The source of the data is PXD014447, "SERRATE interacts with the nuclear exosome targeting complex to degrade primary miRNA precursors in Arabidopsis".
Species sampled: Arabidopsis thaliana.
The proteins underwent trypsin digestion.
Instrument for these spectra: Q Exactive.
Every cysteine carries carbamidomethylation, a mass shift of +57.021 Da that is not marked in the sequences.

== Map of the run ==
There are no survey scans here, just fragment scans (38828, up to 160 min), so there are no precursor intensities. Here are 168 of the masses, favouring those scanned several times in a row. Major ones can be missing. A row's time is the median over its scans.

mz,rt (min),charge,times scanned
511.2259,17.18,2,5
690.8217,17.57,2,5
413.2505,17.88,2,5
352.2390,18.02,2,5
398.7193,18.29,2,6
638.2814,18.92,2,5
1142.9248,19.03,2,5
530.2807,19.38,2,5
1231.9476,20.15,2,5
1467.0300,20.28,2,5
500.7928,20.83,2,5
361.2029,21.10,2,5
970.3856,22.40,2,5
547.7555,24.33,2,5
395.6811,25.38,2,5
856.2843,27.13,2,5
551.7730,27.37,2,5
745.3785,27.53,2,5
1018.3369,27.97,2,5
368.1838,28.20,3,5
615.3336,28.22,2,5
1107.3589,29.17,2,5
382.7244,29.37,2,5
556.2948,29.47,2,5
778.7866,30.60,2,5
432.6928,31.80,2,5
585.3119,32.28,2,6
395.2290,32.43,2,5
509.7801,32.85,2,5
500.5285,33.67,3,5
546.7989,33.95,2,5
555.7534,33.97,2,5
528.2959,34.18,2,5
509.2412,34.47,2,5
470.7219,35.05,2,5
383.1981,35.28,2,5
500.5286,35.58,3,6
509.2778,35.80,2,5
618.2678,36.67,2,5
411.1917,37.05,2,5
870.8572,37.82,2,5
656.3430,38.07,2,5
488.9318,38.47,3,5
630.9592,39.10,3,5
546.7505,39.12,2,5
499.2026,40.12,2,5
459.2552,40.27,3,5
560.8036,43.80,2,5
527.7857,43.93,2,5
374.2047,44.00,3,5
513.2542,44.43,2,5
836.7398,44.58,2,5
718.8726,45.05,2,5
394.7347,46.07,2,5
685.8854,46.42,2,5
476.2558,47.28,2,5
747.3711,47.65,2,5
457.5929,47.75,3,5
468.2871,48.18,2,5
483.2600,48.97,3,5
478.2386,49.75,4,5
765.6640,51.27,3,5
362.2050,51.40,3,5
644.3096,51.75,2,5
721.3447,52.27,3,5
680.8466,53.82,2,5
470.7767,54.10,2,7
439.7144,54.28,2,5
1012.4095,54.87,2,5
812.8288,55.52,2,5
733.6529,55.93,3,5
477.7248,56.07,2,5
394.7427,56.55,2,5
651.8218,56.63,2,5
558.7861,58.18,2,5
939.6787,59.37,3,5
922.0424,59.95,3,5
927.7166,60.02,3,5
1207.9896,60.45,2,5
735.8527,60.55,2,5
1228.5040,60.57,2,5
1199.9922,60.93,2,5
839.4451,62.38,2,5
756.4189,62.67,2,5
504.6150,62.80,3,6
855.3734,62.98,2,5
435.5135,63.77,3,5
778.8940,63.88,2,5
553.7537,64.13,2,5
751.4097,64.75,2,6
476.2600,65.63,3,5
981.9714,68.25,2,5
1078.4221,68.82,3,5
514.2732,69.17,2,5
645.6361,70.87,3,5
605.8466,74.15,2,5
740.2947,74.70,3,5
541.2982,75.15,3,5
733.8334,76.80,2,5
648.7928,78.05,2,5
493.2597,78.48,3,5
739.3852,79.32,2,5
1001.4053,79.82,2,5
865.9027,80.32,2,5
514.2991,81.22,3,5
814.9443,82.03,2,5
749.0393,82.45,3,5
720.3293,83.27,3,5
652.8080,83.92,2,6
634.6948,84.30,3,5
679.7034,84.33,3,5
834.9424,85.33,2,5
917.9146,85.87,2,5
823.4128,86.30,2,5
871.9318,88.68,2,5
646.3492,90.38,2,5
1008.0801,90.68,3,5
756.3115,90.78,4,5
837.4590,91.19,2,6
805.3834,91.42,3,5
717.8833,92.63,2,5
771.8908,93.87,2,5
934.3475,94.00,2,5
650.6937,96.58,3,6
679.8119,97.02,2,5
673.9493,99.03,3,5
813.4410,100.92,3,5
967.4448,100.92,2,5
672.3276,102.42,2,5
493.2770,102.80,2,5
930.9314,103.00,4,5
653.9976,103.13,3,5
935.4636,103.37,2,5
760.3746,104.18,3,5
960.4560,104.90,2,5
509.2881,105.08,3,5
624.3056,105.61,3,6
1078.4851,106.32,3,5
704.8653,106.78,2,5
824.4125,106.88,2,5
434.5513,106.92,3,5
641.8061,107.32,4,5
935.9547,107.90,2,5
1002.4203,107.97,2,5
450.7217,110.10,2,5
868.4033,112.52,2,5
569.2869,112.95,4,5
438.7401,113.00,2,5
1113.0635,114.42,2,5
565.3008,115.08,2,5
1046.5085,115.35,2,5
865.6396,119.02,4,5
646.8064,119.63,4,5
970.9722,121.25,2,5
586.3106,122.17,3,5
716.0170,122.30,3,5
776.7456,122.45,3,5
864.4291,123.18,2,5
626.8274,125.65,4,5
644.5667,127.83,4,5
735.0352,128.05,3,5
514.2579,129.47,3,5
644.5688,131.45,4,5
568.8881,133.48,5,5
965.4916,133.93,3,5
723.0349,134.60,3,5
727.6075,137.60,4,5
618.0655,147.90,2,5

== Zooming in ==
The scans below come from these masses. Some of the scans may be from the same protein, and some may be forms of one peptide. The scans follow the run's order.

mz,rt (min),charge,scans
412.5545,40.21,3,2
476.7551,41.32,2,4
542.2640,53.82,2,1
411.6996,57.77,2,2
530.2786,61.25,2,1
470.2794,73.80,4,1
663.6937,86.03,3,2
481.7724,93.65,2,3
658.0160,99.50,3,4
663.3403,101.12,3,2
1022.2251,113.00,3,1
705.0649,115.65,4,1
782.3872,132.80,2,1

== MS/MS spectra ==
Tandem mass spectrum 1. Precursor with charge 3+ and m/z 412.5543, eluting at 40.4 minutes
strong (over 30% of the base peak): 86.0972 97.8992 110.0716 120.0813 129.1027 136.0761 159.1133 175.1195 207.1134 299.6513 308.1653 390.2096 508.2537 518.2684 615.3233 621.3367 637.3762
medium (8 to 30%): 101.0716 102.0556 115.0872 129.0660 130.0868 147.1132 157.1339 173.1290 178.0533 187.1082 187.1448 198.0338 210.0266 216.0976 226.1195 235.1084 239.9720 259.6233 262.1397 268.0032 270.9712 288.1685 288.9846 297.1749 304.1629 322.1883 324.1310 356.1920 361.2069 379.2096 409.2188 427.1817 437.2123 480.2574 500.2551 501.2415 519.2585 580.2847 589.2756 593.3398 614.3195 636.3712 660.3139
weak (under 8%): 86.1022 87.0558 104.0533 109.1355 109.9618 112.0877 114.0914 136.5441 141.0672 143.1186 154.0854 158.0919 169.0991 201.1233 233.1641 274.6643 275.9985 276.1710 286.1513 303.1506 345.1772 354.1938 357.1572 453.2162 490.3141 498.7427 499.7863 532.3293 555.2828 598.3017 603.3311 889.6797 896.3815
Fragment ions: 175.1195 (y1 +R), 390.2096 (y3 +SQ), 518.2684 (y4 +Q), 615.3233 (y5 +P), 308.1653 (y5^2), 322.1883 (b3 +ALH), 379.2096 (b4 +G), 508.2537 (b5 +E), 621.3367 (b6 +I), 158.0919 (y1-NH3), 286.1513 (y2-NH3), 500.2551 (y4-H2O), 501.2415 (y4-NH3), 598.3017 (y5-NH3), 299.6513 (y5-NH3^2), 356.1920 (y6-NH3^2), 603.3311 (b6-H2O), 157.1339 (a2), 480.2574 (a5), 593.3398 (a6), 324.1310 (internal HGE), 437.2123 (internal LHGE), 86.0972 (Imm-L/I), 101.0716 (Imm-Q), 102.0556 (Imm-E), 110.0716 (Imm-H), 112.0877 (Imm-R-NH3)
Putative IDs:
1) ALHGEIPQSQR - almost certain

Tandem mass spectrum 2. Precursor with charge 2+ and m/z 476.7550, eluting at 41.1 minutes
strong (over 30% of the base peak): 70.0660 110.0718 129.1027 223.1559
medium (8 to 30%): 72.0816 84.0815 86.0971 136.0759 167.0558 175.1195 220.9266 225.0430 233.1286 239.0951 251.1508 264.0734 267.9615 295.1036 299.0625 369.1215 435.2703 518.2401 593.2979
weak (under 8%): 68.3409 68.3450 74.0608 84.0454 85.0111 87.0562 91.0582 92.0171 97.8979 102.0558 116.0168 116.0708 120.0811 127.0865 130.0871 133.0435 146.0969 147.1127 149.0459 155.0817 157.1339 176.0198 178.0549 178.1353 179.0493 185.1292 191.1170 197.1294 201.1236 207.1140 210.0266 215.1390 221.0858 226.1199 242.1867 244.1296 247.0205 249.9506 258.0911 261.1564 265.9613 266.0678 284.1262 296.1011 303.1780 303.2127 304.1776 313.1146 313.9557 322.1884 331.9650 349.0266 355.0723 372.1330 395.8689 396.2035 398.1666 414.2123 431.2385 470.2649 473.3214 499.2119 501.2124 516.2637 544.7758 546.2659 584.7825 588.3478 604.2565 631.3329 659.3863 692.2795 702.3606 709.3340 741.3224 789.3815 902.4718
Fragment ions: 147.1127 (y1 +K), 261.1564 (y2 +N), 518.2401 (y4 +PC), 702.3606 (y6 +AI), 251.1508 (b2 +HI), 322.1884 (b3 +A), 435.2703 (b4 +I), 129.1027 (y1-H2O), 130.0871 (y1-NH3), 244.1296 (y2-NH3), 501.2124 (y4-NH3), 304.1776 (b3-H2O), 223.1559 (a2), 372.1330 (internal PCN), 70.0660 (Imm-P), 84.0815 (Imm-K-NH3), 86.0971 (Imm-L/I), 87.0562 (Imm-N), 110.0718 (Imm-H), 133.0435 (Imm-C(cam))
Putative IDs:
1) HIAIPCNK - almost certain
Probably mixed in: LKPGENEADGLKR [z=3] - 175.1195 (y1), 242.1867 (b2), 303.2127 (y2), 473.3214 (y4), 588.3478 (y5), 659.3863 (y6), 902.4718 (y8)

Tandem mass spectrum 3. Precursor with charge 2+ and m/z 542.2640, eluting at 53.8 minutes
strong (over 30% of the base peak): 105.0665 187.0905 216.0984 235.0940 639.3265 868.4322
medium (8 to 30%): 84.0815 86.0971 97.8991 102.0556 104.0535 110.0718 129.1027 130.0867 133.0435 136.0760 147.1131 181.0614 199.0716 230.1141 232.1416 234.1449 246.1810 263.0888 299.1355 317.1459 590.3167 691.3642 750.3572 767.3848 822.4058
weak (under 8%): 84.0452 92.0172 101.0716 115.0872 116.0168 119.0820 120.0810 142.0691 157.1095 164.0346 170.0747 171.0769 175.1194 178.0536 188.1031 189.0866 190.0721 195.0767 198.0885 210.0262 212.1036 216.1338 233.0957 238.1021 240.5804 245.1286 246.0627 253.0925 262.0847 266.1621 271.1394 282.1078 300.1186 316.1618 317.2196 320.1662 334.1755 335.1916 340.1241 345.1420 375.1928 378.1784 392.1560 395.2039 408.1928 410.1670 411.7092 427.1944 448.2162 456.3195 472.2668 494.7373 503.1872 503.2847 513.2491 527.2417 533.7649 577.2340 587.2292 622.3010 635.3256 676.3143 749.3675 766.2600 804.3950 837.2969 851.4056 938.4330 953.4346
Fragment ions: 175.1194 (y1 +R), 232.1416 (y2 +G), 395.2039 (y3 +Y), 639.3265 (y5 +PF), 320.1662 (y5^2), 767.3848 (y6 +Q), 868.4322 (y7 +T), 216.0984 (b2 +SQ), 317.1459 (b3 +T), 157.1095 (y1-H2O), 378.1784 (y3-NH3), 622.3010 (y5-NH3), 750.3572 (y6-NH3), 851.4056 (y7-NH3), 198.0885 (b2-H2O), 199.0716 (b2-NH3), 299.1355 (b3-H2O), 300.1186 (b3-NH3), 427.1944 (b4-H2O), 188.1031 (a2), 408.1928 (internal PFY), 84.0452 (Imm-Q-NH3), 101.0716 (Imm-Q), 120.0810 (Imm-F), 136.0760 (Imm-Y)
Putative IDs:
1) SQTQPFYGR - almost certain
Probably mixed in: MMMTSGEAVK [z=2] - 147.1131 (y1), 246.1810 (y2), 263.0888 (b2), 317.2196 (y3), 503.2847 (y5), 590.3167 (y6), 691.3642 (y7), 822.4058 (y8)

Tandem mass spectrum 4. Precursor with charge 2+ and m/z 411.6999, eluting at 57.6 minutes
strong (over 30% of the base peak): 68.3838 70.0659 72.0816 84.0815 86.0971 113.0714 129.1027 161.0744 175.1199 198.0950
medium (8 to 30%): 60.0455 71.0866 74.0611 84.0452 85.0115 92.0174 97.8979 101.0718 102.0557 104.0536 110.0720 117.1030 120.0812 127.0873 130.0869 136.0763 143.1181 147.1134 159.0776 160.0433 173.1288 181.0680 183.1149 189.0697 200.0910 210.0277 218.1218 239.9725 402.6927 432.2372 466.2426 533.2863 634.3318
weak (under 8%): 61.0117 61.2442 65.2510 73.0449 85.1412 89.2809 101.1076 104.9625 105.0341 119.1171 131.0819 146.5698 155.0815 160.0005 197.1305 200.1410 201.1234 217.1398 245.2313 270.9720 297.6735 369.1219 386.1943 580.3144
Fragment ions: 175.1199 (y1 +R), 432.2372 (y3 +WA), 533.2863 (y4 +T), 634.3318 (y5 +T), 189.0697 (b2 +GM), 161.0744 (a2), 402.6927 (precursor-H2O^2), 74.0611 (Imm-T), 104.0536 (Imm-M)
Putative IDs:
1) GMTTWAR - highly likely

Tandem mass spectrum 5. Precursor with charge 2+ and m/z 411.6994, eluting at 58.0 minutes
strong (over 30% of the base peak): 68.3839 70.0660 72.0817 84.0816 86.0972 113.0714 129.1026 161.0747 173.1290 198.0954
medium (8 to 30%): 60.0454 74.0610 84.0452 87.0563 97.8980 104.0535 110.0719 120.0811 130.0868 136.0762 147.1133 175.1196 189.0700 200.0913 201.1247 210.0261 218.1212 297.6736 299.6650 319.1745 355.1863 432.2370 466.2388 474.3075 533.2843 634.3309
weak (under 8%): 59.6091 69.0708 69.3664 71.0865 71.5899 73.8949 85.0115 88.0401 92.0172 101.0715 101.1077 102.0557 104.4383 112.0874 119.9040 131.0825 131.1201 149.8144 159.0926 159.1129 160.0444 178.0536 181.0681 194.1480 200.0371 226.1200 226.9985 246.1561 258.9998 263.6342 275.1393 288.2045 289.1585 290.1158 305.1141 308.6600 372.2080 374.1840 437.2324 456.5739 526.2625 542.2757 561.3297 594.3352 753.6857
The same precursor as scan 4 and at about the same time. Shared peaks include scan 4's b2, y1, y3, y4 and y5.
Fragment ions: 175.1196 (y1 +R), 246.1561 (y2 +A), 432.2370 (y3 +W), 533.2843 (y4 +T), 634.3309 (y5 +T), 189.0700 (b2 +GM), 290.1158 (b3 +T), 308.6600 (y5-H2O^2), 374.1840 (y6-H2O^2), 161.0747 (a2), 74.0610 (Imm-T), 104.0535 (Imm-M), 112.0874 (Imm-R-NH3), 159.0926 (Imm-W)
Putative IDs:
1) GMTTWAR - highly likely

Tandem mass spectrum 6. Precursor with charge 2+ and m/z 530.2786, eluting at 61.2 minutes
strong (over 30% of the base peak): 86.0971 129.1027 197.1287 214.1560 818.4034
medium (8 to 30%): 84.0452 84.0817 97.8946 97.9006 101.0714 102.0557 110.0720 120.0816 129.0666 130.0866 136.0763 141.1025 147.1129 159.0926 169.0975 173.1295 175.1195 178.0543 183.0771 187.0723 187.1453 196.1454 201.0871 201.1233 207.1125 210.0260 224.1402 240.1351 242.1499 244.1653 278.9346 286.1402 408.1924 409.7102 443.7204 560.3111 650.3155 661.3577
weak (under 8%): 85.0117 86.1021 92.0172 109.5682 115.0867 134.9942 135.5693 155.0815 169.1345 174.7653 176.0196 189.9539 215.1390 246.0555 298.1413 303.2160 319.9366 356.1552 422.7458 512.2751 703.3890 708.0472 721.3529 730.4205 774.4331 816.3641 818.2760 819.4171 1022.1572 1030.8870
Fragment ions: 147.1129 (y1 +K), 408.1924 (y3 +TC), 650.3155 (y5 +EL), 721.3529 (y6 +A), 818.4034 (y7 +P), 409.7102 (y7^2), 242.1499 (b2 +QI), 129.1027 (y1-H2O), 130.0866 (y1-NH3), 224.1402 (b2-H2O), 101.0714 (a1), 214.1560 (a2), 298.1413 (internal PAE), 512.2751 (internal PAELT), 84.0452 (Imm-E-H2O), 84.0817 (Imm-K-NH3), 86.0971 (Imm-L/I), 102.0557 (Imm-E)
Putative IDs:
1) QIPAELTCK - almost certain

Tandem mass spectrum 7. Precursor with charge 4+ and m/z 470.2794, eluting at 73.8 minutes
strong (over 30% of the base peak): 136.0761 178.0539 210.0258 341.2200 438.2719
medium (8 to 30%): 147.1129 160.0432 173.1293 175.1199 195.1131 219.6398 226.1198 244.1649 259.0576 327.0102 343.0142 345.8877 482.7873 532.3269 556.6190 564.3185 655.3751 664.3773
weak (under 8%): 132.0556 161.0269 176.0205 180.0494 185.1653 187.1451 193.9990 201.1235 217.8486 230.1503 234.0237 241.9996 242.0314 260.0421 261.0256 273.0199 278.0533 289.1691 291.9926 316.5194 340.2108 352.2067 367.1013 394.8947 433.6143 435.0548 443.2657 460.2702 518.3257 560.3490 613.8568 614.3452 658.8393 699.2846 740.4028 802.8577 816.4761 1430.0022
Fragment ions: 147.1129 (y1 +K), 244.1649 (y2 +P), 341.2200 (y3 +P), 438.2719 (y4 +P), 219.6398 (y4^2), 230.1503 (b2 +TK), 443.2657 (b4 +GR), 482.7873 (b9^2), 532.3269 (b10^2 +V), 613.8568 (b11^2 +Y), 664.3773 (b12^2 +T), 816.4761 (y15-NH3^2), 655.3751 (b12-H2O^2), 136.0761 (Imm-Y)
Putative IDs:
1) TKGRPKAPQVYTIPPPK - almost certain

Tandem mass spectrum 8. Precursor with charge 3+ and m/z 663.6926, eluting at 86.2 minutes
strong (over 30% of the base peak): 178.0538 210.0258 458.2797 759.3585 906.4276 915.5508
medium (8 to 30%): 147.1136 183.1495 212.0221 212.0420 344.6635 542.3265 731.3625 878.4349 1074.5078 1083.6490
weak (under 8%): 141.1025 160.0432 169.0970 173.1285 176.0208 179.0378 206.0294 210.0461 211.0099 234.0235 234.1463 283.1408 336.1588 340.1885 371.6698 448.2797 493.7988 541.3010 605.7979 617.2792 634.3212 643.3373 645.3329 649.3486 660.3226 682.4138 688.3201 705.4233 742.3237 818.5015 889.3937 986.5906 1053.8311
Fragment ions: 147.1136 (y1 +K), 234.1463 (y2 +S), 448.2797 (y4 +TI), 705.4233 (y6 +EK), 818.5015 (y7 +I), 915.5508 (y8 +P), 458.2797 (y8^2), 986.5906 (y9 +A), 493.7988 (y9^2), 1083.6490 (y10 +P), 542.3265 (y10^2), 617.2792 (b5), 688.3201 (b6 +A), 344.6635 (b6^2), 759.3585 (b7 +A), 906.4276 (b8 +F), 1074.5078 (b10 +PA), 742.3237 (b7-NH3), 371.6698 (b7-NH3^2), 889.3937 (b8-NH3), 634.3212 (b12-NH3^2), 660.3226 (a6), 731.3625 (a7), 878.4349 (a8), 141.1025 (internal PA-CO), 169.0970 (internal PA), 340.1885 (internal PIE), 682.4138 (internal PIEKTI)
Putative IDs:
1) CRVNSAAFPAPIEKTISK - almost certain

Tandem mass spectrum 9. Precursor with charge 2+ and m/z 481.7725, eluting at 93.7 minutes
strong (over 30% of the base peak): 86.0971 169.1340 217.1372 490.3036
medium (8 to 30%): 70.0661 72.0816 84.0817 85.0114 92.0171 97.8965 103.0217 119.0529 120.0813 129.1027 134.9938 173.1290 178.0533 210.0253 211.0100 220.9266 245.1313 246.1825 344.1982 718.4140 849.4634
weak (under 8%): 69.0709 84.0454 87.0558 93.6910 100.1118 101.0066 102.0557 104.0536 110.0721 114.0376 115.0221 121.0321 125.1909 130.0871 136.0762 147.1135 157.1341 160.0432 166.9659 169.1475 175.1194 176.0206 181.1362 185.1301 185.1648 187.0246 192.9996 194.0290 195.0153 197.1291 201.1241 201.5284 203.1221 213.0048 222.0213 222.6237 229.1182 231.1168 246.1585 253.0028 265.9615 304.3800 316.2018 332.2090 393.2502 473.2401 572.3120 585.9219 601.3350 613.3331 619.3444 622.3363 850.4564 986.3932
Fragment ions: 147.1135 (y1 +K), 246.1825 (y2 +V), 393.2502 (y3 +F), 490.3036 (y4 +P), 619.3444 (y5 +E), 718.4140 (y6 +V), 849.4634 (y7 +M), 245.1313 (b2 +IM), 344.1982 (b3 +V), 473.2401 (b4 +E), 129.1027 (y1-H2O), 130.0871 (y1-NH3), 601.3350 (y5-H2O), 217.1372 (a2), 316.2018 (a3), 201.1241 (internal VE-CO), 203.1221 (internal MV-CO), 229.1182 (internal VE), 231.1168 (internal MV), 70.0661 (Imm-P), 72.0816 (Imm-V), 84.0454 (Imm-E-H2O), 84.0817 (Imm-K-NH3), 86.0971 (Imm-L/I), 102.0557 (Imm-E), 104.0536 (Imm-M), 120.0813 (Imm-F)
Putative IDs:
1) IMVEPFVK - almost certain

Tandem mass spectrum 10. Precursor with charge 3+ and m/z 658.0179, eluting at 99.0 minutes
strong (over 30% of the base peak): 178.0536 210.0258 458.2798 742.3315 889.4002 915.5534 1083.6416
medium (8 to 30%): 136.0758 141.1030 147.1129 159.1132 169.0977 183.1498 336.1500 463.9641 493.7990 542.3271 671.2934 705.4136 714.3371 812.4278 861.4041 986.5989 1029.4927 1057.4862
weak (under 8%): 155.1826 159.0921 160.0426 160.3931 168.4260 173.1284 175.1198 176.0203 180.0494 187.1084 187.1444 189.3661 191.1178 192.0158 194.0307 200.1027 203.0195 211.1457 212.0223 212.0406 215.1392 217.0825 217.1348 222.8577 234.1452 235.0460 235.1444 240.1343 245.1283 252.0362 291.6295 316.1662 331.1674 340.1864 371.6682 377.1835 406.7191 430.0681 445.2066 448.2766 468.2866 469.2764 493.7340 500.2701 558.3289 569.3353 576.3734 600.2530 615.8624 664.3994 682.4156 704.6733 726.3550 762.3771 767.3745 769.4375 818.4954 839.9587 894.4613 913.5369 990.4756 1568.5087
Against scan 8, the neutral mass is about 17.02 Da lighter. Recurring here: that scan's y6, y7, y8, y8^2, y9, y9^2, y10 and y10^2. Shifted by that mass, divided by the ion's charge: scan 8's b5 to 600.2530, b6 to 671.2934, b6^2 to 336.1500, b7 to 742.3315, b8 to 889.4002.
Fragment ions: 147.1129 (y1 +K), 234.1452 (y2 +S), 448.2766 (y4 +TI), 576.3734 (y5 +K), 705.4136 (y6 +E), 818.4954 (y7 +I), 915.5534 (y8 +P), 458.2798 (y8^2), 986.5989 (y9 +A), 493.7990 (y9^2), 1083.6416 (y10 +P), 542.3271 (y10^2), 615.8624 (y11^2 +F), 600.2530 (b5), 671.2934 (b6 +A), 336.1500 (b6^2), 742.3315 (b7 +A), 371.6682 (b7^2), 889.4002 (b8 +F), 445.2066 (b8^2), 493.7340 (b9^2 +P), 1057.4862 (b10 +A), 291.6295 (b5-H2O^2), 714.3371 (a7), 861.4041 (a8), 1029.4927 (a10), 141.1030 (internal PA-CO), 169.0977 (internal PA), 183.1498 (internal PI-CO), 187.1444 (internal TI-CO), 211.1457 (internal PI), 215.1392 (internal TI), 217.1348 (internal FP-CO), 245.1283 (internal FP), 316.1662 (internal AFP), 340.1864 (internal PIE), 377.1835 (internal SAAF), 682.4156 (internal PIEKTI)
Putative IDs:
1) CRVN[-17.0265]SAAFPAPIEKTISK - more likely than not

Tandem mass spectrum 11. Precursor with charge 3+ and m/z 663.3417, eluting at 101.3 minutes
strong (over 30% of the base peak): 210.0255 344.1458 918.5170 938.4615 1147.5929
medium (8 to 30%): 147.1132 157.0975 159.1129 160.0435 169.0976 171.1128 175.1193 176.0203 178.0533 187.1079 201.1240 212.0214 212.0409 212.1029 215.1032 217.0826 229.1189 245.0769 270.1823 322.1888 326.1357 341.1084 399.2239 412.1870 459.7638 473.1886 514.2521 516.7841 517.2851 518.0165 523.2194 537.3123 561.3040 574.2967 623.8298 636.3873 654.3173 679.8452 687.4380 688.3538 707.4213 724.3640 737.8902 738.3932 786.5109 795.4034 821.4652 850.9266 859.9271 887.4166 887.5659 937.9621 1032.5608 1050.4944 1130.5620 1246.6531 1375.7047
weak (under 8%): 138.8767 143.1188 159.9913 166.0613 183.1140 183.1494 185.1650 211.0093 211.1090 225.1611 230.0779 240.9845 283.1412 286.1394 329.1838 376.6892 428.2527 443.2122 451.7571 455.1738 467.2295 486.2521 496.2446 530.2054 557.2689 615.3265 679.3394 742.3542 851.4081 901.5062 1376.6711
Fragment ions: 175.1193 (y1 +R), 322.1888 (y2 +F), 537.3123 (y4 +SK), 636.3873 (y5 +V), 707.4213 (y6 +A), 821.4652 (y7 +N), 918.5170 (y8 +P), 459.7638 (y8^2), 1032.5608 (y9 +N), 516.7841 (y9^2), 1147.5929 (y10 +D), 574.2967 (y10^2), 1246.6531 (y11 +V), 623.8298 (y11^2), 1375.7047 (y12 +E), 688.3538 (y12^2), 737.8902 (y13^2 +V), 795.4034 (y14^2 +D), 859.9271 (y15^2 +E), 937.9621 (y17^2 +GV), 171.1128 (b2 +LG), 270.1823 (b3 +V), 399.2239 (b4 +E), 514.2521 (b5 +D), 742.3542 (b7 +VE), 901.5062 (y8-NH3), 1130.5620 (y10-NH3), 615.3265 (y11-NH3^2), 679.3394 (y12-H2O^2), 679.8452 (y12-NH3^2), 850.9266 (y15-H2O^2), 851.4081 (y15-NH3^2), 496.2446 (b5-H2O), 724.3640 (b7-H2O), 938.4615 (b9-H2O), 143.1188 (a2), 157.0975 (internal GV), 159.1129 (internal VS-CO), 169.0976 (internal VS-H2O), 187.1079 (internal VS), 201.1240 (internal VE-CO), 211.1090 (internal VE-H2O), 212.1029 (internal NP), 215.1032 (internal DV), 217.0826 (internal ED-CO), 229.1189 (internal VE), 230.0779 (internal DN), 245.0769 (internal ED), 283.1412 (internal PNA), 286.1394 (internal GVE), 326.1357 (internal VED-H2O), 344.1458 (internal VED), 443.2122 (internal VEDV), 473.1886 (internal EDVE), 738.3932 (y13^2 iso1)
Putative IDs:
1) LGVEDVEVDNPNAVSKFR - almost certain

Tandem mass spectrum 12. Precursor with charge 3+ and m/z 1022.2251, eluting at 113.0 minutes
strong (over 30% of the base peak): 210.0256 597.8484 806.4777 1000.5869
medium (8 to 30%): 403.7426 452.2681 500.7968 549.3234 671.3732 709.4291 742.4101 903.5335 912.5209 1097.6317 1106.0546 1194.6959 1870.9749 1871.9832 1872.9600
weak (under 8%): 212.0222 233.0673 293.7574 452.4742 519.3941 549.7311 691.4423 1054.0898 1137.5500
Fragment ions: 709.4291 (y7), 806.4777 (y8 +P), 403.7426 (y8^2), 903.5335 (y9 +P), 452.2681 (y9^2), 1000.5869 (y10 +P), 500.7968 (y10^2), 1097.6317 (y11 +P), 549.3234 (y11^2), 1194.6959 (y12 +P), 597.8484 (y12^2), 1870.9749 (b20), 1871.9832 (b20 iso1)
Putative IDs:
1) ITASDVETAAGIAPSKSSIAPPPPPPPPVTAK - about even

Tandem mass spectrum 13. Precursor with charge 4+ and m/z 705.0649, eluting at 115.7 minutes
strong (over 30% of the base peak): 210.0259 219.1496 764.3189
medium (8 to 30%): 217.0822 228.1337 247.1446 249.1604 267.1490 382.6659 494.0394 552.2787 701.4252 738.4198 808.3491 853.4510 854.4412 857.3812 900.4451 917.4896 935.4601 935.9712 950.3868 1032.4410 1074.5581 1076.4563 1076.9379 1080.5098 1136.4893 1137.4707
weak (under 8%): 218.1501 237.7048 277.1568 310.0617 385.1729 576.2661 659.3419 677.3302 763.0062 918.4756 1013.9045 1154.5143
Fragment ions: 764.3189 (y6), 382.6659 (y6^2), 950.3868 (y8 +GE), 1032.4410 (y17^2), 247.1446 (b2 +VF), 219.1496 (a2)
Putative IDs:
1) VFFN[+0.9840]GVSPTHYEGKDWGEPMNSCR as its M+2 isotope - about even

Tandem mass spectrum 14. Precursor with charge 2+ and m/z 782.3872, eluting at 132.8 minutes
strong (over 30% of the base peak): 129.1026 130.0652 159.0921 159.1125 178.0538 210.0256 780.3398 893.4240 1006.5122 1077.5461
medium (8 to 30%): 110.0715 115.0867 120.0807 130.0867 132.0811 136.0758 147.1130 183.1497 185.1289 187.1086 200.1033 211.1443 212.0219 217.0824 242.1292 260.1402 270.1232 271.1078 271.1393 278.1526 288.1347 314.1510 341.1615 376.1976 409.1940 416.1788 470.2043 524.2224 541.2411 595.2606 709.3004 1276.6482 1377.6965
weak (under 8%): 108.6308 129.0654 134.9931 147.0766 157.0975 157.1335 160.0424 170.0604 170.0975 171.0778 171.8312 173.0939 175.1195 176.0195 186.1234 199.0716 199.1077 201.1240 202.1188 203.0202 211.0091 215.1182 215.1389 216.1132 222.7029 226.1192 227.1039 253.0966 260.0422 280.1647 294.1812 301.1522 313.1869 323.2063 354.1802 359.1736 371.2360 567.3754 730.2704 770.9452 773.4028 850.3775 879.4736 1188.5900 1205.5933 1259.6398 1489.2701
Fragment ions: 147.1130 (y1 +K), 278.1526 (y2 +M), 409.1940 (y3 +M), 524.2224 (y4 +D), 595.2606 (y5 +A), 709.3004 (y6 +N), 780.3398 (y7 +A), 893.4240 (y8 +L), 1006.5122 (y9 +L), 1077.5461 (y10 +A), 1205.5933 (y11 +Q), 1276.6482 (y12 +A), 1377.6965 (y13 +T), 288.1347 (b2 +WT), 359.1736 (b3 +A), 129.1026 (y1-H2O), 130.0867 (y1-NH3), 1188.5900 (y11-NH3), 270.1232 (b2-H2O), 341.1615 (b3-H2O), 470.2043 (b4-NH3), 541.2411 (b5-NH3), 260.1402 (a2), 271.1393 (internal AQA), 301.1522 (internal TAQ), 313.1869 (internal QAL), 159.0921 (Imm-W)
Putative IDs:
1) WTAQALLANADMMK - almost certain

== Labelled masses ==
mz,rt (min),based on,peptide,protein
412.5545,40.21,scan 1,ALHGEIPQSQR,RH7
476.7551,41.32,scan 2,HIAIPCNK,RH7
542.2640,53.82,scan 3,SQTQPFYGR,TBL39
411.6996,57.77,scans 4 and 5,GMTTWAR,TBL39
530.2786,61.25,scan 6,QIPAELTCK,GPAT6
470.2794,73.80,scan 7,TKGRPKAPQVYTIPPPK,-
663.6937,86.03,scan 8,CRVNSAAFPAPIEKTISK,-
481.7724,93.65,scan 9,IMVEPFVK,GPAT6
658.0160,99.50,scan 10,CRVN[-17.0265]SAAFPAPIEKTISK (uncertain),-
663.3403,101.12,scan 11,LGVEDVEVDNPNAVSKFR,RH7
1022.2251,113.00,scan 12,ITASDVETAAGIAPSKSSIAPPPPPPPPVTAK (uncertain),"LTA2, if the peptide is right"
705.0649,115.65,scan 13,VFFN[+0.9840]GVSPTHYEGKDWGEPMNSCR as its M+2 isotope (uncertain),"TBL39, if the peptide is right"
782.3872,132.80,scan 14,WTAQALLANADMMK,TIF3D1

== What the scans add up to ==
- Scans 1, 2 and 11: 3 peptides of DEAD-box ATP-dependent RNA helicase 7 (RH7, Q39189). These scans cover residues 85-102, 326-333 and 375-385 of its 671 residues.
- Scans 3, 4 and 5: 2 peptides of Protein trichome birefringence-like 39 (TBL39, Q9SIN2). These scans cover residues 240-246 and 283-291 of its 367 residues. Scan 13 may belong here too.
- Scans 6 and 9: 2 peptides of Glycerol-3-phosphate 2-O-acyltransferase 6 (GPAT6, O80437). These scans cover residues 135-142 and 443-451 of its 501 residues.